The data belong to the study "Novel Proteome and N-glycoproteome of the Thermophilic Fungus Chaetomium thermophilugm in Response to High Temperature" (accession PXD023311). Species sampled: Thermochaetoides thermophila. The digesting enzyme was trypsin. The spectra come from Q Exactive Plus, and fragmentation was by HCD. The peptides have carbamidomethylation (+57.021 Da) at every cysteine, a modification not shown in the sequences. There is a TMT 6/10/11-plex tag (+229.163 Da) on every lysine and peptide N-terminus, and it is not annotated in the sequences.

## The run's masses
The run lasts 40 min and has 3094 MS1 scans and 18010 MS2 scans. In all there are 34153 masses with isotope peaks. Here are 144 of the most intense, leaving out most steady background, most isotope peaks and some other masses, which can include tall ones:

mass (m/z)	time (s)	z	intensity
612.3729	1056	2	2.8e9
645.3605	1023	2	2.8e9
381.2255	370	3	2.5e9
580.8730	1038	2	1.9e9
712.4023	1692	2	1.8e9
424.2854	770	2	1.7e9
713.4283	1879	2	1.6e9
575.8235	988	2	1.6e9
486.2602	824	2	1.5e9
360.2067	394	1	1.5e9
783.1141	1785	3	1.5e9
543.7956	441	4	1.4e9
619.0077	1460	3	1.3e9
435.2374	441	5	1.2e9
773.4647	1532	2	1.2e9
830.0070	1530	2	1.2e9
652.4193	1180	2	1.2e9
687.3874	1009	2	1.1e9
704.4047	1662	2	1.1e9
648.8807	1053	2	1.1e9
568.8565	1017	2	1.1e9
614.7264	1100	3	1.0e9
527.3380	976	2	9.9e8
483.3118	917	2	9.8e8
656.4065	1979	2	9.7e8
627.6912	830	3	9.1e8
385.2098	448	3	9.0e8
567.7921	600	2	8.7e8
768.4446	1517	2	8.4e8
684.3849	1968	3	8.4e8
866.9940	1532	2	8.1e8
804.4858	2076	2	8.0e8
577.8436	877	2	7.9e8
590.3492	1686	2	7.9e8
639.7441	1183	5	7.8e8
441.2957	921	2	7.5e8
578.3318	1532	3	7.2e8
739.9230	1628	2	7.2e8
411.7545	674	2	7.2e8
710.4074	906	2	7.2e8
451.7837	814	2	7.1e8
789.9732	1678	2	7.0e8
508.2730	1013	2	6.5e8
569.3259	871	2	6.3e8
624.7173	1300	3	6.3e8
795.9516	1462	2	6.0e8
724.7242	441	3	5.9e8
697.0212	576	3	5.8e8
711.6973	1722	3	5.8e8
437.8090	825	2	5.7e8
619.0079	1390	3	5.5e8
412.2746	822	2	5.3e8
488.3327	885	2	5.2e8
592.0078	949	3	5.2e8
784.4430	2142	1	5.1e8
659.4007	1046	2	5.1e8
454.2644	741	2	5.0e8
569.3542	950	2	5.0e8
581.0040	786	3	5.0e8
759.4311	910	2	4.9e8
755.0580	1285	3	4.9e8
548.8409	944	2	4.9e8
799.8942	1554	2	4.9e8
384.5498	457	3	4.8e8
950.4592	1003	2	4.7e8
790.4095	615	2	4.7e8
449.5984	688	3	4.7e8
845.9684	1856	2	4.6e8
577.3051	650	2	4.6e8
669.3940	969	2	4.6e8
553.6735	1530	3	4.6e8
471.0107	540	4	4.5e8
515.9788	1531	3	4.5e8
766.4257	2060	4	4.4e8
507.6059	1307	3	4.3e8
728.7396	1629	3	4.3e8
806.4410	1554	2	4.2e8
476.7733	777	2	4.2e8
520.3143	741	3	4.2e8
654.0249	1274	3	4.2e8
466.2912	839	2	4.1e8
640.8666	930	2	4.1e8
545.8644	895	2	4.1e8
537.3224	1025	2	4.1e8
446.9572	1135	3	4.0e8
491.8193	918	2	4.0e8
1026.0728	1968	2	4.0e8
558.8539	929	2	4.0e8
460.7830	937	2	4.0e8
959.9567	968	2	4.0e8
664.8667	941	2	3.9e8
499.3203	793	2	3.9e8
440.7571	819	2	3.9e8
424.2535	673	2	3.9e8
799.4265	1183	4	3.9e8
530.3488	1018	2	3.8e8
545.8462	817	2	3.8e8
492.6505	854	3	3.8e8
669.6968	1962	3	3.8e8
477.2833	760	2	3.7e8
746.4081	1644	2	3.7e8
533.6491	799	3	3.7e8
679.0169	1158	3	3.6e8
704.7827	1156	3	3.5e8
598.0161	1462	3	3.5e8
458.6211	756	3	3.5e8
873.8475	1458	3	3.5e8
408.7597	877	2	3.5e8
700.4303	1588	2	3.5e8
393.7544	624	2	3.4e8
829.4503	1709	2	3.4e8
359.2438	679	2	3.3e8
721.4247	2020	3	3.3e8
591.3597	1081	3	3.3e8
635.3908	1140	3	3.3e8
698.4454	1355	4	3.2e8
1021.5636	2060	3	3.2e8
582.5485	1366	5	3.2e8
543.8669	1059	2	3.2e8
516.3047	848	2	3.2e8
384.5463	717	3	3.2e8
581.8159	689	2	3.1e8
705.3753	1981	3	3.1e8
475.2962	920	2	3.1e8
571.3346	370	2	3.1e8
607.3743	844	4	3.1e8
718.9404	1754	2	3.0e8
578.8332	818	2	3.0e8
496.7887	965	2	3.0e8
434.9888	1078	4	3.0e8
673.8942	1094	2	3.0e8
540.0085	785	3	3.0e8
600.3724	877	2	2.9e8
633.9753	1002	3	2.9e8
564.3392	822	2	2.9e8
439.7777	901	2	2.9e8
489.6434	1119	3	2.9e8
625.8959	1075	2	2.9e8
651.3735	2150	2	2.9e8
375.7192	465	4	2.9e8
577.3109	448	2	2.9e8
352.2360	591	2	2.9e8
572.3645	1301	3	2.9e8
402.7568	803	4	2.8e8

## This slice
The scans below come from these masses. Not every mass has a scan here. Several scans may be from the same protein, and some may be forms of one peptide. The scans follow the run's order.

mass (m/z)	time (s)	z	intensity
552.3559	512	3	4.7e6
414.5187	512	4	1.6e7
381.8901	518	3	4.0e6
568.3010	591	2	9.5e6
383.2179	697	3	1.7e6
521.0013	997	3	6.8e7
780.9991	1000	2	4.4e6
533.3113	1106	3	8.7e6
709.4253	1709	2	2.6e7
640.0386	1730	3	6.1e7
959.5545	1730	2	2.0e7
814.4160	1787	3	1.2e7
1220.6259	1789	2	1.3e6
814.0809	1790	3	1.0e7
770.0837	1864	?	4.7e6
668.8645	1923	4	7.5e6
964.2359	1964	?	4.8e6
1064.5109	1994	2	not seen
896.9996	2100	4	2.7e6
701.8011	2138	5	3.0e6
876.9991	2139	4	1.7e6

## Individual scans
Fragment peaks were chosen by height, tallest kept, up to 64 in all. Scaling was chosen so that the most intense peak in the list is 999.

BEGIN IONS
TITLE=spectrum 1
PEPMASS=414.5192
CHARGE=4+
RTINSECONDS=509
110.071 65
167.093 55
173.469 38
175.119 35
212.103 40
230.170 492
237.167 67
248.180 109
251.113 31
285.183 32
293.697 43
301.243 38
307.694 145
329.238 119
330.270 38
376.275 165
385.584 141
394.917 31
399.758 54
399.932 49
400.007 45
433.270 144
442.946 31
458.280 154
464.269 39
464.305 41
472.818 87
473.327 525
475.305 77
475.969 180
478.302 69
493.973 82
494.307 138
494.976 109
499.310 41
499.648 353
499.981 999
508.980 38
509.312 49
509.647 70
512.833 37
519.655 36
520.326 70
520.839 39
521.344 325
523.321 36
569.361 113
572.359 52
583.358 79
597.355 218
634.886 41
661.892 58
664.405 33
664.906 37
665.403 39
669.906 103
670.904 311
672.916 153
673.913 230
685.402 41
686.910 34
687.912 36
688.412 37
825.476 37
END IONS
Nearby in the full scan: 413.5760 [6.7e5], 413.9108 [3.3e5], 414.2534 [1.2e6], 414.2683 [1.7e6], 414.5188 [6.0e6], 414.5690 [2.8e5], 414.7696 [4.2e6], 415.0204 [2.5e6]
Proposed peptide: VERPNKPK
Conf.: high
Next best: none in contention
Protein: Glucose-6-phosphate 1-epimerase (CTHT_0058850, G0SCY8, Chaetomium thermophilum)
Explained peaks: 230.17 intact tag | 237.17 y2++ | 301.24 a1 | 307.69 b3++ | 329.24 b1 | 376.28 y1 | 394.92 b6+++ | 399.93 y6+++ | 442.95 y7+++ | 458.28 b2 | 464.31 y4-NH3++ | 472.82 y4++ | 473.33 y2 | 512.83 y5-NH3++ | 521.34 y5++ | 569.36 internal PNK | 583.36 b6-NH3++ | 597.36 b3-NH3 | 825.48 b5

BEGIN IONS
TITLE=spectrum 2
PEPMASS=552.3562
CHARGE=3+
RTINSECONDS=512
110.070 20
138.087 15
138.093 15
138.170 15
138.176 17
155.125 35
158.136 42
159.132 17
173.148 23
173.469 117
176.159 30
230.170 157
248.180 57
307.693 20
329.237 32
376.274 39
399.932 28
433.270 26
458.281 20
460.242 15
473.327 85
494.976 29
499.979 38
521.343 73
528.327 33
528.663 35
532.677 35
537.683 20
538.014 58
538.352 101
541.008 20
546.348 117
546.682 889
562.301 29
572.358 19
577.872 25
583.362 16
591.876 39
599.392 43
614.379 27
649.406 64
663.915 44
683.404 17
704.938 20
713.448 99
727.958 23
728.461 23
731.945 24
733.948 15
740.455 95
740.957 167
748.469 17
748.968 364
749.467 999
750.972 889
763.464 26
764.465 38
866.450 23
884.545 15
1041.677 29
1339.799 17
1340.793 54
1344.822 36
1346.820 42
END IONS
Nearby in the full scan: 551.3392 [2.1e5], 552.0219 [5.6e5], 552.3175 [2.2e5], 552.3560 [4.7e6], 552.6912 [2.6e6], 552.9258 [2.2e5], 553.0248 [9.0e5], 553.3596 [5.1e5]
The same neutral mass as scan 1, at another charge and at about the same time. Shared peaks include that scan's b1, b2, b3++, y1, y2, y5++ and y6+++.
Proposed peptide: VERPNKPK
Conf.: high
Next best: none in contention
Protein: Glucose-6-phosphate 1-epimerase (CTHT_0058850, G0SCY8, Chaetomium thermophilum)
Explained peaks: 230.17 intact tag | 307.69 b3++ | 329.24 b1 | 376.27 y1 | 399.93 y6+++ | 458.28 b2 | 473.33 y2 | 521.34 y5++ | 546.35 parent-H2O+++ | 546.68 parent-NH3+++ | 583.36 b6-NH3++ | 599.39 y6++ | 614.38 b3 | 663.92 y7++ | 1041.68 y5

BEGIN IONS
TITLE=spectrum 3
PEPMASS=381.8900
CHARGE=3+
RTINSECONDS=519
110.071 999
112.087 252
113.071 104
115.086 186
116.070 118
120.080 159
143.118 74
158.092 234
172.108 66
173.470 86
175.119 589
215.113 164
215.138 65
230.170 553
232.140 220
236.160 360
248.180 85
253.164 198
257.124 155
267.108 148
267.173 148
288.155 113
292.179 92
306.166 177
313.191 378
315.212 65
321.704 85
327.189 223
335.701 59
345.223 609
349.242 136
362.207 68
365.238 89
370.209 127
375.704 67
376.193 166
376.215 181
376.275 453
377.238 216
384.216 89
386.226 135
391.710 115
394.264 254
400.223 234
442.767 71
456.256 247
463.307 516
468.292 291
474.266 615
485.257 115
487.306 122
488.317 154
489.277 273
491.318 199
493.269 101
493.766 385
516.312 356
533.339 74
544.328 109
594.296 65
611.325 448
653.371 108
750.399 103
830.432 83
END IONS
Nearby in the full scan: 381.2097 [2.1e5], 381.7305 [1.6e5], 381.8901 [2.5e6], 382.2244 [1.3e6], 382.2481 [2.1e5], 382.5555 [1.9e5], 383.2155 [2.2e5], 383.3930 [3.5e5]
Proposed peptide: FRHELGR
Conf.: high
Next best: none in contention
Protein: L-lactate dehydrogenase (CTHT_0055530, G0SC13, Chaetomium thermophilum)
Explained peaks: 110.07 H immonium | 112.09 R-NH3 immonium | 120.08 F immonium | 158.09 y1-NH3 | 175.12 y1 | 215.11 y2-NH3 | 230.17 intact tag | 232.14 y2 | 267.11 internal HE | 267.17 b2++ | 306.17 y5++ | 327.19 b3-NH3++ | 335.70 b3++ | 345.22 y3 | 349.24 a1 | 375.70 y6-NH3++ | 376.22 parent-NH3+++ | 377.24 b1 | 384.22 y6++ | 391.71 b4-NH3++ | 400.22 b4++ | 456.26 y4-H2O | 474.27 y4 | 516.31 b2-NH3 | 533.34 b2 | 594.30 y5-NH3 | 611.33 y5 | 653.37 b3-NH3 | 750.40 y6-NH3

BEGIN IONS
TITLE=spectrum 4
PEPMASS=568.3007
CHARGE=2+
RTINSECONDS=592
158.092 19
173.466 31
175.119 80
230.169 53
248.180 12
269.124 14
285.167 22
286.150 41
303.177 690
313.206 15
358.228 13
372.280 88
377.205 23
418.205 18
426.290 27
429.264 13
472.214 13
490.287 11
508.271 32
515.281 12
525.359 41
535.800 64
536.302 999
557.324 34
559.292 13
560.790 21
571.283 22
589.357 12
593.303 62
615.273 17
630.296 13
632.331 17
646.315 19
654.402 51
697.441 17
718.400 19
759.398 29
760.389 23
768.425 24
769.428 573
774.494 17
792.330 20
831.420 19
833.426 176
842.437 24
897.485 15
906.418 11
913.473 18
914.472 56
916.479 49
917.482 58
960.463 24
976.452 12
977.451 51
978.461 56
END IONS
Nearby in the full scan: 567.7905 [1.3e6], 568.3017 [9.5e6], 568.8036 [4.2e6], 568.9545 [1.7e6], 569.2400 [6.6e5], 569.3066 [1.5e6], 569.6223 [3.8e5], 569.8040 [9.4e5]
Proposed peptide: M(ox)IVEDQR
Conf.: high
Next best: none in contention
Protein: RNA splicing factor PRP9-like protein (CTHT_0027610, G0S767, Chaetomium thermophilum)
Explained peaks: 158.09 y1-NH3 | 175.12 y1 | 230.17 intact tag | 285.17 y2-H2O | 286.15 y2-NH3 | 303.18 y2 | 377.21 b1 | 418.21 y3 | 426.29 b2-CH4SO | 490.29 b2 | 525.36 b3-CH4SO | 536.30 parent-CH4SO++ | 559.29 parent-H2O++ | 589.36 b3 | 646.32 y5 | 654.40 b4-CH4SO | 718.40 b4 | 759.40 y6 | 769.43 b5-CH4SO | 833.43 b5 | 897.49 b6-CH4SO
Further peaks fit a co-eluting peptide: LCEQAER/2 at m/z 567.79, with 632.33 b3 | 760.39 b4 | 792.33 y6 | 831.42 b5 | 960.46 b6

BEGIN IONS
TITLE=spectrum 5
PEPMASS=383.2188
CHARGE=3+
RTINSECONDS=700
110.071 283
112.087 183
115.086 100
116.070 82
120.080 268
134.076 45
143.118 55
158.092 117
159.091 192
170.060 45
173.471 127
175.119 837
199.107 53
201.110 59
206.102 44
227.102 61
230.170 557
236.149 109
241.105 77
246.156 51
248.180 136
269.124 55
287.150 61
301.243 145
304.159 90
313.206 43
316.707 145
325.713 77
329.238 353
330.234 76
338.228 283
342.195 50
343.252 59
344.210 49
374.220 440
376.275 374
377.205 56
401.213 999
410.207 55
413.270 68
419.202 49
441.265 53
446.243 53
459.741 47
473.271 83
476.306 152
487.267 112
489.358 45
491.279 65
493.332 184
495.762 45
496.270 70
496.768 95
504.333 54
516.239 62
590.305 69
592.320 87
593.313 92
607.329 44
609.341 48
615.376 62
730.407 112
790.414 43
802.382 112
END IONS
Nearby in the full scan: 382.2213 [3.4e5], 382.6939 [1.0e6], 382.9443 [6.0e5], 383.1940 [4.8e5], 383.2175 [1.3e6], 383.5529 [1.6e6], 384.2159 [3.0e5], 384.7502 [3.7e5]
Proposed peptide: VFRDPER
Conf.: high
Next best: none in contention
Protein: Putative F-box protein (CTHT_0061580, G0SFC7, Chaetomium thermophilum)
Explained peaks: 112.09 R-NH3 immonium | 120.08 F immonium | 158.09 y1-NH3 | 175.12 y1 | 199.11 internal PE-CO | 201.11 y3++ | 227.10 internal PE | 230.17 intact tag | 301.24 a1 | 304.16 y2 | 316.71 b3++ | 329.24 b1 | 374.22 b4++ | 401.21 y3 | 410.21 y6++ | 419.20 internal FRD | 476.31 b2 | 487.27 b6++ | 516.24 y4 | 615.38 b3-NH3 | 730.41 b4-NH3 | 802.38 y6-NH3

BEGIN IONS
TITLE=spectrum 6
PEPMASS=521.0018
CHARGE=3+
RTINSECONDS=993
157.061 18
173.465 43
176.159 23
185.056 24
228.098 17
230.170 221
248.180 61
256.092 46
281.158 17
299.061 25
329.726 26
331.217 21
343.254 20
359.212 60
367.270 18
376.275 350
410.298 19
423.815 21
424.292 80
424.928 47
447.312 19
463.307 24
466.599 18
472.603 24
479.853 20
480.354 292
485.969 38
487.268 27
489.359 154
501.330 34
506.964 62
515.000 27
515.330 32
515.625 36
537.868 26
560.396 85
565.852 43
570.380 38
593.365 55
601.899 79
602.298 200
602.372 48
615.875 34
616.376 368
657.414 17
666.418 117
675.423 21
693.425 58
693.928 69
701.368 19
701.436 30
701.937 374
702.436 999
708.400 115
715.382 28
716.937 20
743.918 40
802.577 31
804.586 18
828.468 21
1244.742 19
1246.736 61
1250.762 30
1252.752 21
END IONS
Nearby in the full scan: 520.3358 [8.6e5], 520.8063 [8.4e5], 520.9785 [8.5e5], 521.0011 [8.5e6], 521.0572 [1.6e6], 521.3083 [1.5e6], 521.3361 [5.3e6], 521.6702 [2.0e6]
Proposed peptide: EQDLLKK
Conf.: high
Next best: none in contention
Protein: L-lactate dehydrogenase (CTHT_0055530, G0SC13, Chaetomium thermophilum)
Explained peaks: 230.17 intact tag | 331.22 a1 | 359.21 b1 | 367.27 y2++ | 376.28 y1 | 423.82 y3++ | 480.35 y4++ | 487.27 b2 | 515.00 parent-H2O+++ | 515.33 parent-NH3+++ | 537.87 y5++ | 593.37 b6++ | 601.90 y6++ | 602.30 b3 | 715.38 b4 | 828.47 b5

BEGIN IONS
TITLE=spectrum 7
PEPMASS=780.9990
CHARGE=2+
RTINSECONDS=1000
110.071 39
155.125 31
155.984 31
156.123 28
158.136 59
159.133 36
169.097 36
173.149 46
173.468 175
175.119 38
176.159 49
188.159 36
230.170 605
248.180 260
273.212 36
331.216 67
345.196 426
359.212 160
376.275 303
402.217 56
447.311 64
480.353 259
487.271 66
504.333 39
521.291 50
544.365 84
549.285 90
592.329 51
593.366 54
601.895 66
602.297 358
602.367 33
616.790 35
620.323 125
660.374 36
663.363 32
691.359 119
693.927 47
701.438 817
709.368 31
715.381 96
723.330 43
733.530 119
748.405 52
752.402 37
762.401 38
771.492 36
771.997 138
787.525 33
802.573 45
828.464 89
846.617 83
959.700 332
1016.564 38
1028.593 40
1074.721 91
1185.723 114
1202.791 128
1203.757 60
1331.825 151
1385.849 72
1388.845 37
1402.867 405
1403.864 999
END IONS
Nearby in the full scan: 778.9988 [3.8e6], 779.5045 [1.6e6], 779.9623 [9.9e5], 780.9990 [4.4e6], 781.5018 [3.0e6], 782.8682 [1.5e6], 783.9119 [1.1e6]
Same neutral mass as scan 6, in a different charge state and at about the same time. Recurring here: scan 6's b2, b3, b4, b5, b6++, y1, y4++ and y6++.
Proposed peptide: EQDLLKK
Conf.: high
Next best: none in contention
Protein: L-lactate dehydrogenase (CTHT_0055530, G0SC13, Chaetomium thermophilum)
Explained peaks: 230.17 intact tag | 331.22 a1 | 359.21 b1 | 376.28 y1 | 480.35 y4++ | 487.27 b2 | 593.37 b6++ | 601.90 y6++ | 602.30 b3 | 715.38 b4 | 733.53 y2 | 772.00 parent-H2O++ | 828.46 b5 | 846.62 y3 | 959.70 y4 | 1074.72 y5 | 1185.72 b6 | 1202.79 y6

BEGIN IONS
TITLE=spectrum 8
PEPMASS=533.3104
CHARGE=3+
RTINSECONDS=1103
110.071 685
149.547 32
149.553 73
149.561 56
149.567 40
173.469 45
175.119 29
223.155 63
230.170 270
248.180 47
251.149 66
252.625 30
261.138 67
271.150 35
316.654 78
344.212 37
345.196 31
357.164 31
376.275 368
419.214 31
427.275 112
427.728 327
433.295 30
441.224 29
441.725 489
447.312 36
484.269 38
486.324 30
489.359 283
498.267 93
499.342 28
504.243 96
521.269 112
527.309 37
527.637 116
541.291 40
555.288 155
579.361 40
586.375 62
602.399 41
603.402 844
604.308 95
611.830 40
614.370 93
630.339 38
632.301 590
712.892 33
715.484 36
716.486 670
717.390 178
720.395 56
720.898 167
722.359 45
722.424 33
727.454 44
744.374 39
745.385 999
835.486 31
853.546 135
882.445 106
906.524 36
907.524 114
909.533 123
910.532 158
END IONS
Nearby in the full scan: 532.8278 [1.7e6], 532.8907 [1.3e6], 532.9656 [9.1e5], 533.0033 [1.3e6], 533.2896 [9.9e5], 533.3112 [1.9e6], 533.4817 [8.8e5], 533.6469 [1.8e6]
Proposed peptide: NCQLHLNLK
Conf.: high
Next best: none in contention
Protein: Secreted protein (CTHT_0010820, G0S0Q1, Chaetomium thermophilum)
Explained peaks: 110.07 H immonium | 223.16 internal LH-CO | 230.17 intact tag | 251.15 internal LH | 344.21 b1 | 376.28 y1 | 427.28 y5++ | 441.73 b5++ | 489.36 y2 | 498.27 b6++ | 504.24 b2 | 527.31 parent-H2O+++ | 527.64 parent-NH3+++ | 555.29 b7++ | 586.38 y3-NH3 | 603.40 y3 | 604.31 a3 | 611.83 b8++ | 632.30 b3 | 716.49 y4 | 717.39 a4 | 745.39 b4 | 853.55 y5 | 882.45 b5

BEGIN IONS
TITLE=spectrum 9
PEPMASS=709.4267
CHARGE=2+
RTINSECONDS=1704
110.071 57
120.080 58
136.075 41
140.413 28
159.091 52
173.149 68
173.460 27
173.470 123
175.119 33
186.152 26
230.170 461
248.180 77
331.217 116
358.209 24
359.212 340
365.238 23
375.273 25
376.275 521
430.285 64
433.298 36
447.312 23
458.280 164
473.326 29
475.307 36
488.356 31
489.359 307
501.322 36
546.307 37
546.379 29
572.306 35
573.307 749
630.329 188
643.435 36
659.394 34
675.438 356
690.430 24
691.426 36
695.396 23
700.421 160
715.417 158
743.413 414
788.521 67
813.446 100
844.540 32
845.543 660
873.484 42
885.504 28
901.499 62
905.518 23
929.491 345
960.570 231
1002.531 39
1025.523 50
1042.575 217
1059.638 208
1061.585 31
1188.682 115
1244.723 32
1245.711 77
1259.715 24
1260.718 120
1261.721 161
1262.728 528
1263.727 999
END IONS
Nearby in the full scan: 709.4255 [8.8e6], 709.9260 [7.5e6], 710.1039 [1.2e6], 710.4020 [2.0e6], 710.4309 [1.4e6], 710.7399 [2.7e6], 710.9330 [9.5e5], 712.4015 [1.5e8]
Proposed peptide: EVDGLWLK
Conf.: high
Next best: none in contention
Protein: Uncharacterized protein (CTHT_0053060, G0SDU8, Chaetomium thermophilum)
Explained peaks: 159.09 W immonium | 230.17 intact tag | 331.22 a1 | 359.21 b1 | 376.28 y1 | 430.29 a2 | 458.28 b2 | 489.36 y2 | 573.31 b3 | 630.33 b4 | 675.44 y3 | 700.42 parent-H2O++ | 715.42 a5 | 743.41 b5 | 788.52 y4 | 845.54 y5 | 901.50 a6 | 929.49 b6 | 960.57 y6 | 1042.58 b7 | 1059.64 y7

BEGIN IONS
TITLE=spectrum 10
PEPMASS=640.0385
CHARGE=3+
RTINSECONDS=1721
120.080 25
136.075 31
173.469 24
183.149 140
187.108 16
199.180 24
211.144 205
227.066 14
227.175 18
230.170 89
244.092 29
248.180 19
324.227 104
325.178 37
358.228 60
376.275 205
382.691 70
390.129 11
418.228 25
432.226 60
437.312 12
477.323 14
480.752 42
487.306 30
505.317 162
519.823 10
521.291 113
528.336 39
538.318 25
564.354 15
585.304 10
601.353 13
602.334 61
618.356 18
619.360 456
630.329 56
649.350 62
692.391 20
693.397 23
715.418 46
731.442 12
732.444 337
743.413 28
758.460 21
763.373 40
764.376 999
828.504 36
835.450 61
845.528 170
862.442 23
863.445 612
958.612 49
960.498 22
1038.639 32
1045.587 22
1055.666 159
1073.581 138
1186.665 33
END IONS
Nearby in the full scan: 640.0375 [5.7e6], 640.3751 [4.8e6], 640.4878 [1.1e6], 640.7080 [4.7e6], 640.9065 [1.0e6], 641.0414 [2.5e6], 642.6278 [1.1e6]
Proposed peptide: GAYQDVPLLLNEK
Conf.: high
Next best: none in contention
Protein: L-lactate dehydrogenase (CTHT_0055530, G0SC13, Chaetomium thermophilum)
Explained peaks: 136.08 Y immonium | 183.15 internal PL-CO | 199.18 internal LL-CO | 211.14 internal PL | 227.18 internal LL | 230.17 intact tag | 244.09 internal QD | 324.23 internal PLL | 358.23 b2 | 376.28 y1 | 437.31 internal PLLL | 487.31 y2-H2O | 505.32 y2 | 519.82 y7-NH3++ | 521.29 b3 | 528.34 y7++ | 601.35 y3-H2O | 602.33 y3-NH3 | 619.36 y3 | 649.35 b4 | 715.42 y4-NH3 | 732.44 y4 | 764.38 b5 | 828.50 y5-NH3 | 835.45 a6 | 845.53 y5 | 863.45 b6 | 958.61 y6 | 960.50 b7 | 1038.64 y7-NH3 | 1045.59 a8 | 1055.67 y7 | 1073.58 b8 | 1186.67 b9

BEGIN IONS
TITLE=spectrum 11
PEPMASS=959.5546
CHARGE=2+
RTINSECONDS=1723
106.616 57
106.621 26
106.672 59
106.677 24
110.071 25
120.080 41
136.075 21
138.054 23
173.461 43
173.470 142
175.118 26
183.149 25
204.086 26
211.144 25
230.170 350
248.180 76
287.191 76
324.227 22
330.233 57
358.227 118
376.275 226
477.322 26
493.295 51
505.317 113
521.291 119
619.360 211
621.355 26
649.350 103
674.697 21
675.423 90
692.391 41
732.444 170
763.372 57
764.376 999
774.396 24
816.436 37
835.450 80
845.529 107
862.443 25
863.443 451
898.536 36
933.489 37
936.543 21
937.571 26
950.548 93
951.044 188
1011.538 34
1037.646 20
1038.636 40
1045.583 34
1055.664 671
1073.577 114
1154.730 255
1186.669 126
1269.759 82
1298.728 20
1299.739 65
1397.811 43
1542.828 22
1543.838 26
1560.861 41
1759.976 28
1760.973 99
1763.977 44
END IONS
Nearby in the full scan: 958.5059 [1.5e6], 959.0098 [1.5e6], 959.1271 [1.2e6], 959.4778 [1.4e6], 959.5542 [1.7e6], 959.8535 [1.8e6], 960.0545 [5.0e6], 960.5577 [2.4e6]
Same neutral mass as scan 10, in a different charge state and at about the same time. The peaks in common include that scan's b8, b9, y1, y2, y3, y4, y5 and y7.
Proposed peptide: GAYQDVPLLLNEK
Conf.: high
Next best: none in contention
Protein: L-lactate dehydrogenase (CTHT_0055530, G0SC13, Chaetomium thermophilum)
Explained peaks: 136.08 Y immonium | 183.15 internal PL-CO | 211.14 internal PL | 230.17 intact tag | 287.19 b1 | 324.23 internal PLL | 330.23 a2 | 358.23 b2 | 376.28 y1 | 493.30 a3 | 505.32 y2 | 521.29 b3 | 619.36 y3 | 621.36 a4 | 649.35 b4 | 732.44 y4 | 764.38 b5 | 835.45 a6 | 845.53 y5 | 863.44 b6 | 950.55 parent-H2O++ | 951.04 parent-NH3++ | 1037.65 y7-H2O | 1038.64 y7-NH3 | 1045.58 a8 | 1055.66 y7 | 1073.58 b8 | 1154.73 y8 | 1186.67 b9 | 1269.76 y9 | 1299.74 b10 | 1397.81 y10 | 1542.83 b12 | 1543.84 b12 iso1

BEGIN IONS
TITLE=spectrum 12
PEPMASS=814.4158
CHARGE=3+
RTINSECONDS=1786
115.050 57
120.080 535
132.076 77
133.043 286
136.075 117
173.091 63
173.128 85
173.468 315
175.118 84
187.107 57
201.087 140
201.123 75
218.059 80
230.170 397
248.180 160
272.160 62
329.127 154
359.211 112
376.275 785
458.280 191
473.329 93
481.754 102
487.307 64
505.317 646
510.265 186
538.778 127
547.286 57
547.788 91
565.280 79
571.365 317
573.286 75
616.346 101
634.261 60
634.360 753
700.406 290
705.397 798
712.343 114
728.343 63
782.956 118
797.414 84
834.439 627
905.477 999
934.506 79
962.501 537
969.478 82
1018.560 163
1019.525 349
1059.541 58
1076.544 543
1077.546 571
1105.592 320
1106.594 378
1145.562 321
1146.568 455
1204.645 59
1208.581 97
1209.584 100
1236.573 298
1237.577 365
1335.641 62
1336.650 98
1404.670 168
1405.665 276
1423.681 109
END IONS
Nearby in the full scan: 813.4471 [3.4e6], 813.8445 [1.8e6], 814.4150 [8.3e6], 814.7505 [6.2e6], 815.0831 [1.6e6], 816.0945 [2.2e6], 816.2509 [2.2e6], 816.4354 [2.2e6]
Proposed peptide: EVLEDFGGCVSIAEAEEK at M+1
Conf.: high
Next best: none in contention
Protein: Uncharacterized protein (CTHT_0053060, G0SDU8, Chaetomium thermophilum)
Explained peaks: 115.05 internal GG | 120.08 F immonium | 133.04 C(cam) immonium | 173.09 internal AE-CO | 173.13 internal SI-CO | 187.11 internal VS | 201.09 internal AE | 201.12 internal SI | 218.06 internal GC | 230.17 intact tag | 272.16 internal SIA | 359.21 b1 | 376.28 y1 | 458.28 b2 | 487.31 y2-H2O | 505.32 y2 | 571.37 b3 | 616.35 y3-H2O | 634.36 y3 | 700.41 b4 | 705.40 y4 | 834.44 y5 | 905.48 y6 | 934.51 a6 | 962.50 b6 | 1018.56 y7 | 1019.53 b7 | 1076.54 b8 | 1077.55 b8 iso1 | 1105.59 y8 | 1106.59 y8 iso1 | 1208.58 a9 | 1209.58 a9 iso1 | 1236.57 b9 | 1237.58 b9 iso1 | 1335.64 b10 | 1336.65 b10 iso1 | 1404.67 b11-H2O | 1405.67 b11-H2O iso1

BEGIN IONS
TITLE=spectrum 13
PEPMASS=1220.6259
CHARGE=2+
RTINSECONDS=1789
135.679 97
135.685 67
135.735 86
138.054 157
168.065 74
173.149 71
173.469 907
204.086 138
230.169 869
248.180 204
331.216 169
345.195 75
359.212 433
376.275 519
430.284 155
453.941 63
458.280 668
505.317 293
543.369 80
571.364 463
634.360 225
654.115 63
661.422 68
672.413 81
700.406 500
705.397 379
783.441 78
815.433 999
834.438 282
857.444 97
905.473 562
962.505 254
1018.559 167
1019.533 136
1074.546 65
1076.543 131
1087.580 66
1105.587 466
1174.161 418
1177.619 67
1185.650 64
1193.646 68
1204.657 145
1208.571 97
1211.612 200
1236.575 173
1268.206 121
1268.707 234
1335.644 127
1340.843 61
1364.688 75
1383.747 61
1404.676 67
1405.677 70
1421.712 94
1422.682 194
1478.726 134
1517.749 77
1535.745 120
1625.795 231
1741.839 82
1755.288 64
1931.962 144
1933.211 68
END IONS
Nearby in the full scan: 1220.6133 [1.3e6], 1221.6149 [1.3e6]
Proposed peptide: EVLEDFGGCVSIAEAEEK
Conf.: fairly high
Next best: none in contention
Protein: Uncharacterized protein (CTHT_0053060, G0SDU8, Chaetomium thermophilum)
Explained peaks: 230.17 intact tag | 331.22 a1 | 359.21 b1 | 376.28 y1 | 430.28 a2 | 458.28 b2 | 505.32 y2 | 543.37 a3 | 571.36 b3 | 634.36 y3 | 672.41 a4 | 700.41 b4 | 705.40 y4 | 815.43 b5 | 834.44 y5 | 905.47 y6 | 962.51 b6 | 1018.56 y7 | 1076.54 b8 | 1087.58 y8-H2O | 1105.59 y8 | 1204.66 y9 | 1208.57 a9 | 1211.61 parent-H2O++ | 1236.58 b9 | 1335.64 b10 | 1364.69 y10 | 1421.71 y11 | 1422.68 b11 | 1478.73 y12 | 1517.75 b12-H2O | 1535.75 b12 | 1625.80 y13

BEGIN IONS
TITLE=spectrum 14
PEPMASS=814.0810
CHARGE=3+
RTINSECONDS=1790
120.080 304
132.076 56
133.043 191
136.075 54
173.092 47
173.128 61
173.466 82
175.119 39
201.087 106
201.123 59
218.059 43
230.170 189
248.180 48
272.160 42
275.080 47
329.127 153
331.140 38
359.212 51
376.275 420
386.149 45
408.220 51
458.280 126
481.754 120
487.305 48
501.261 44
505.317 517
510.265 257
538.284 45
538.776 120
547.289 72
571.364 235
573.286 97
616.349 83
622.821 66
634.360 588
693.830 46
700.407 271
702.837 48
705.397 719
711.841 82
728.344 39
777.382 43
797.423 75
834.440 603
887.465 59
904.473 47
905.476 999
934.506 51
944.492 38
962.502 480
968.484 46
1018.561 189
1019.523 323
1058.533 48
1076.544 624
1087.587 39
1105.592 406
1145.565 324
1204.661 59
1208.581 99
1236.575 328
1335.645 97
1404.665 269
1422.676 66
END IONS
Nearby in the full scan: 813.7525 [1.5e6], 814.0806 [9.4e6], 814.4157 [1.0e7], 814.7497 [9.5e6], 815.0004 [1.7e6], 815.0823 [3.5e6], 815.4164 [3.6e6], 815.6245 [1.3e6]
The same neutral mass as scan 13, in a different charge state and at about the same time. Recurring here: that scan's y2, y3, y4, y5, y6, y7, y8 and y9.
Proposed peptide: EVLEDFGGCVSIAEAEEK
Conf.: high
Next best: none in contention
Protein: Uncharacterized protein (CTHT_0053060, G0SDU8, Chaetomium thermophilum)
Explained peaks: 120.08 F immonium | 133.04 C(cam) immonium | 173.09 internal AE-CO | 173.13 internal SI-CO | 201.09 internal AE | 201.12 internal SI | 218.06 internal GC | 230.17 intact tag | 272.16 internal SIA | 275.08 internal GGC | 359.21 b1 | 376.28 y1 | 458.28 b2 | 487.31 y2-H2O | 505.32 y2 | 571.36 b3 | 616.35 y3-H2O | 634.36 y3 | 700.41 b4 | 705.40 y4 | 797.42 b5-H2O | 834.44 y5 | 887.47 y6-H2O | 905.48 y6 | 934.51 a6 | 944.49 b6-H2O | 962.50 b6 | 1018.56 y7 | 1019.52 b7 | 1058.53 b8-H2O | 1076.54 b8 | 1087.59 y8-H2O | 1105.59 y8 | 1204.66 y9 | 1208.58 a9 | 1236.58 b9 | 1335.65 b10 | 1404.67 b11-H2O | 1422.68 b11

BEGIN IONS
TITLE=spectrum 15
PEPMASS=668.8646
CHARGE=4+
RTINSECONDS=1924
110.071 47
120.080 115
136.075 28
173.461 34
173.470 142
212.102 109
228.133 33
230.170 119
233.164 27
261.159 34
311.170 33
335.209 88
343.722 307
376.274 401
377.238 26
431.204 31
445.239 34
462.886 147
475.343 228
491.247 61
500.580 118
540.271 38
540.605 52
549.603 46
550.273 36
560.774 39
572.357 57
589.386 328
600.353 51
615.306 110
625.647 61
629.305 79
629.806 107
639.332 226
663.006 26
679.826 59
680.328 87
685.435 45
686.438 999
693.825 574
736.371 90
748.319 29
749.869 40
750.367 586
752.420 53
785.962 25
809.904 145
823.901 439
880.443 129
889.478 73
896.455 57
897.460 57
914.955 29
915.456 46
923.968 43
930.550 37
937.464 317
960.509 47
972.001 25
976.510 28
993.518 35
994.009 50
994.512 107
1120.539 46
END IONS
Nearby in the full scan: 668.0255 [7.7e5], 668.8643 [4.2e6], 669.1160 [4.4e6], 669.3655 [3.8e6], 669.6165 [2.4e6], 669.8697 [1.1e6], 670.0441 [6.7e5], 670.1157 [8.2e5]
Proposed peptide: FFDLHACHELFLNLPNVK
Conf.: high
Next best: none in contention
Protein: RNA splicing factor PRP9-like protein (CTHT_0027610, G0S767, Chaetomium thermophilum)
Explained peaks: 110.07 H immonium | 120.08 F immonium | 212.10 internal PN | 228.13 internal LN | 230.17 intact tag | 233.16 internal LF-CO | 261.16 internal LF | 311.17 internal PNV | 335.21 y4-NH3++ | 343.72 y4++ | 376.27 y1 | 377.24 b1 | 445.24 b5++ | 462.89 b9+++ | 475.34 y2 | 500.58 b10+++ | 549.60 b11+++ | 560.77 b7++ | 572.36 y3-NH3 | 589.39 y3 | 629.31 b8++ | 629.81 b8++ iso1 | 639.33 b3 | 663.01 b14+++ | 686.44 y4 | 693.83 b9++ | 750.37 b10++ | 752.42 b4 | 823.90 b11++ | 880.44 b12++ | 889.48 b5 | 937.46 b13++ | 960.51 b6 | 994.01 b14++ | 994.51 b14++ iso1 | 1120.54 b7

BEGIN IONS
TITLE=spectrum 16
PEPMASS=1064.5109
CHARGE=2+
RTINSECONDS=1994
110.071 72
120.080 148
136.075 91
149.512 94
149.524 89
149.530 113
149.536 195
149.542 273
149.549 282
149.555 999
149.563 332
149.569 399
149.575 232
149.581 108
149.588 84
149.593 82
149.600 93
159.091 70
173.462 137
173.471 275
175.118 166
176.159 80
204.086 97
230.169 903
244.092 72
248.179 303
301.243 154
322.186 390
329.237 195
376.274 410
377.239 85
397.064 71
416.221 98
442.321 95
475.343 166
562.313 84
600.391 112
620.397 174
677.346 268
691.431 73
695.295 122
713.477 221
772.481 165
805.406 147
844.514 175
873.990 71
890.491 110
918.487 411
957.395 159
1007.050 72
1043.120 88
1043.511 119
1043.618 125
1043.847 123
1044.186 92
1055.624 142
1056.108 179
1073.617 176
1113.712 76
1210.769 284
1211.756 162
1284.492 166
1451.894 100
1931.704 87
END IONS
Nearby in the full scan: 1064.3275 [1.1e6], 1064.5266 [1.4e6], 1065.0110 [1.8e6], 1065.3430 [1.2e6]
Proposed peptide: VLTGLMPDDFDEEDFR
Conf.: fairly high
Next best: none in contention
Protein: Putative transcription initiation factor (CTHT_0023850, G0S527, Chaetomium thermophilum)
Explained peaks: 120.08 F immonium | 175.12 y1 | 230.17 intact tag | 301.24 a1 | 322.19 y2 | 329.24 b1 | 442.32 b2 | 600.39 b4 | 695.30 y5 | 713.48 b5 | 844.51 b6 | 957.40 y7 | 1284.49 y10

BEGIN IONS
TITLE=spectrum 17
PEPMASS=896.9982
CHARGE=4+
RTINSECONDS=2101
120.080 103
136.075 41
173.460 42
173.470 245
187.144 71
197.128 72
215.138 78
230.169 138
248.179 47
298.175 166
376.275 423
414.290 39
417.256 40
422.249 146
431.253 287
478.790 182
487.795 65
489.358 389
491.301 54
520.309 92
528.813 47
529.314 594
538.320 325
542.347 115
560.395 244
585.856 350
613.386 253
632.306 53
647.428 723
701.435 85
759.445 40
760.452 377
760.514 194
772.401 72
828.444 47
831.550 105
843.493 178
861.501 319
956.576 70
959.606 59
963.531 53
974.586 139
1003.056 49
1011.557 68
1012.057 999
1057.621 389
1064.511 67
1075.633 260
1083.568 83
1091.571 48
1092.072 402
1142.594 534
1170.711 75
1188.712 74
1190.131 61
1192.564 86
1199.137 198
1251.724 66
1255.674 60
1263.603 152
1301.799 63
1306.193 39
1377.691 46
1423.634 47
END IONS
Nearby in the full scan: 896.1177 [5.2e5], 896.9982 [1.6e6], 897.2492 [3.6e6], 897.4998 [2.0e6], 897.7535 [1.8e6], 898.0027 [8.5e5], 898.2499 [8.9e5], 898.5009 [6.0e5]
Proposed peptide: ALQAFTLTLLTCPSDKDYEQAISALK
Conf.: high
Next best: none in contention
Protein: Interferon-related developmental regulator N-terminal domain-containing protein (CTHT_0062730, G0SE74, Chaetomium thermophilum)
Explained peaks: 120.08 F immonium | 136.08 Y immonium | 187.14 internal TL-CO | 197.13 internal TL-H2O | 215.14 internal TL | 230.17 intact tag | 376.28 y1 | 414.29 b2 | 489.36 y2 | 542.35 b3 | 560.40 y3 | 613.39 b4 | 647.43 y4 | 760.45 b5 | 760.51 y5 | 772.40 internal PSDKD | 831.55 y6 | 843.49 b6-H2O | 861.50 b6 | 956.58 b7-H2O | 959.61 y7 | 963.53 y13++ | 974.59 b7 | 1003.06 y14-H2O++ | 1012.06 y14++ | 1057.62 b8-H2O | 1075.63 b8 | 1083.57 y15-NH3++ | 1092.07 y15++ | 1142.59 y16++ | 1170.71 b9-H2O | 1188.71 b9 | 1190.13 y17-H2O++ | 1199.14 y17++ | 1255.67 y18++ | 1301.80 b10 | 1306.19 y19++

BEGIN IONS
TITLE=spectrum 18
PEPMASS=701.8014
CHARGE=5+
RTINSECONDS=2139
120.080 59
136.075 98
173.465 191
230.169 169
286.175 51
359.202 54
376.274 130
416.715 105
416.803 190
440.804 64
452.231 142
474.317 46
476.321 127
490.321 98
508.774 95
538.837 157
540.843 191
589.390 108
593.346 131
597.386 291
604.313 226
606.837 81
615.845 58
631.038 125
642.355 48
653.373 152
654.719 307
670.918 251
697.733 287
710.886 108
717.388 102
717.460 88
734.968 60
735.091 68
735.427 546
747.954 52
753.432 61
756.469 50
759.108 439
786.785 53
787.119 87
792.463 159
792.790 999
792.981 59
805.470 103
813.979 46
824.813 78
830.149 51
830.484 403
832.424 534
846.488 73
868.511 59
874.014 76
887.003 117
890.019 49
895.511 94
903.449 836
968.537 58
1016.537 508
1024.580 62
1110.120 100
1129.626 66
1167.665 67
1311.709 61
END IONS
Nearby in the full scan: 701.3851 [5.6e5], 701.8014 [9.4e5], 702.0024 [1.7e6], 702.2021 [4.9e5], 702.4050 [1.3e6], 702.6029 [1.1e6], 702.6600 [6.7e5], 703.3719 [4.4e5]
Proposed peptide: TESGLDALITALEALKDNDEDVKK
Conf.: high
Next best: none in contention
Protein: Conserved oligomeric Golgi complex subunit 6 (CTHT_0048330, G0SAZ4, Chaetomium thermophilum)
Explained peaks: 230.17 intact tag | 286.18 internal ITA | 376.27 y1 | 416.80 y3++ | 474.32 y4++ | 538.84 y5++ | 593.35 y9+++ | 604.31 b4 | 631.04 y10+++ | 653.37 y7++ | 654.72 y11+++ | 697.73 y12+++ | 710.89 y8++ | 735.43 y13+++ | 759.11 y14+++ | 792.79 y15+++ | 830.48 y16+++ | 832.42 b6 | 1016.54 b8 | 1129.63 b9

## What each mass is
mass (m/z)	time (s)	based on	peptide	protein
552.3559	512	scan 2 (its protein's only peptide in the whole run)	VERPNKPK	Glucose-6-phosphate 1-epimerase (G0SCY8) (rests on one peptide)
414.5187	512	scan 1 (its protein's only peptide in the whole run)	VERPNKPK	Glucose-6-phosphate 1-epimerase (G0SCY8) (rests on one peptide)
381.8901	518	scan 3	FRHELGR	L-lactate dehydrogenase (G0SC13)
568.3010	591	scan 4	M(ox)IVEDQR	RNA splicing factor PRP9-like protein (G0S767)
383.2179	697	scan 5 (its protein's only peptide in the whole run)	VFRDPER	Putative F-box protein (G0SFC7) (rests on one peptide)
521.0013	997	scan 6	EQDLLKK	L-lactate dehydrogenase (G0SC13)
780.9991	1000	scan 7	EQDLLKK	L-lactate dehydrogenase (G0SC13)
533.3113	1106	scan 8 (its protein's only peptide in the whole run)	NCQLHLNLK	Secreted protein (G0S0Q1) (rests on one peptide)
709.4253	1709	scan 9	EVDGLWLK	Uncharacterized protein (G0SDU8)
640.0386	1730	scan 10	GAYQDVPLLLNEK	L-lactate dehydrogenase (G0SC13)
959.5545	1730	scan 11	GAYQDVPLLLNEK	L-lactate dehydrogenase (G0SC13)
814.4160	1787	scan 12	EVLEDFGGCVSIAEAEEK at M+1	Uncharacterized protein (G0SDU8)
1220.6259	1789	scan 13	EVLEDFGGCVSIAEAEEK	Uncharacterized protein (G0SDU8)
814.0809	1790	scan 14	EVLEDFGGCVSIAEAEEK	Uncharacterized protein (G0SDU8)
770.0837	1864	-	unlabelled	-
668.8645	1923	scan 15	FFDLHACHELFLNLPNVK	RNA splicing factor PRP9-like protein (G0S767)
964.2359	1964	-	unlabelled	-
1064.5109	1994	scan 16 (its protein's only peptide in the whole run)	VLTGLMPDDFDEEDFR	Putative transcription initiation factor (G0S527) (rests on one peptide)
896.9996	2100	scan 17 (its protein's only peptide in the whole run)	ALQAFTLTLLTCPSDKDYEQAISALK	Interferon-related developmental regulator N-terminal domain-containing protein (G0SE74) (rests on one peptide)
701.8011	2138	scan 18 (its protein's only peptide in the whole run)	TESGLDALITALEALKDNDEDVKK	Conserved oligomeric Golgi complex subunit 6 (G0SAZ4) (rests on one peptide)
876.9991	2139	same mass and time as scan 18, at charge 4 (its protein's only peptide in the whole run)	TESGLDALITALEALKDNDEDVKK	Conserved oligomeric Golgi complex subunit 6 (G0SAZ4) (rests on one peptide)

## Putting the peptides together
- Scans 3, 6, 7, 10 and 11: 3 peptides of L-lactate dehydrogenase (CTHT_0055530, G0SC13, Chaetomium thermophilum). These scans cover residues 158-164 and 285-304 of its 316 residues.
- Scans 4 and 15: 2 peptides of RNA splicing factor PRP9-like protein (CTHT_0027610, G0S767, Chaetomium thermophilum). These scans cover residues 1-7 and 134-151 of its 498 residues.
- Scans 9, 12, 13 and 14: 2 peptides of Uncharacterized protein (CTHT_0053060, G0SDU8, Chaetomium thermophilum). These scans cover residues 229-236 and 275-292 of its 434 residues.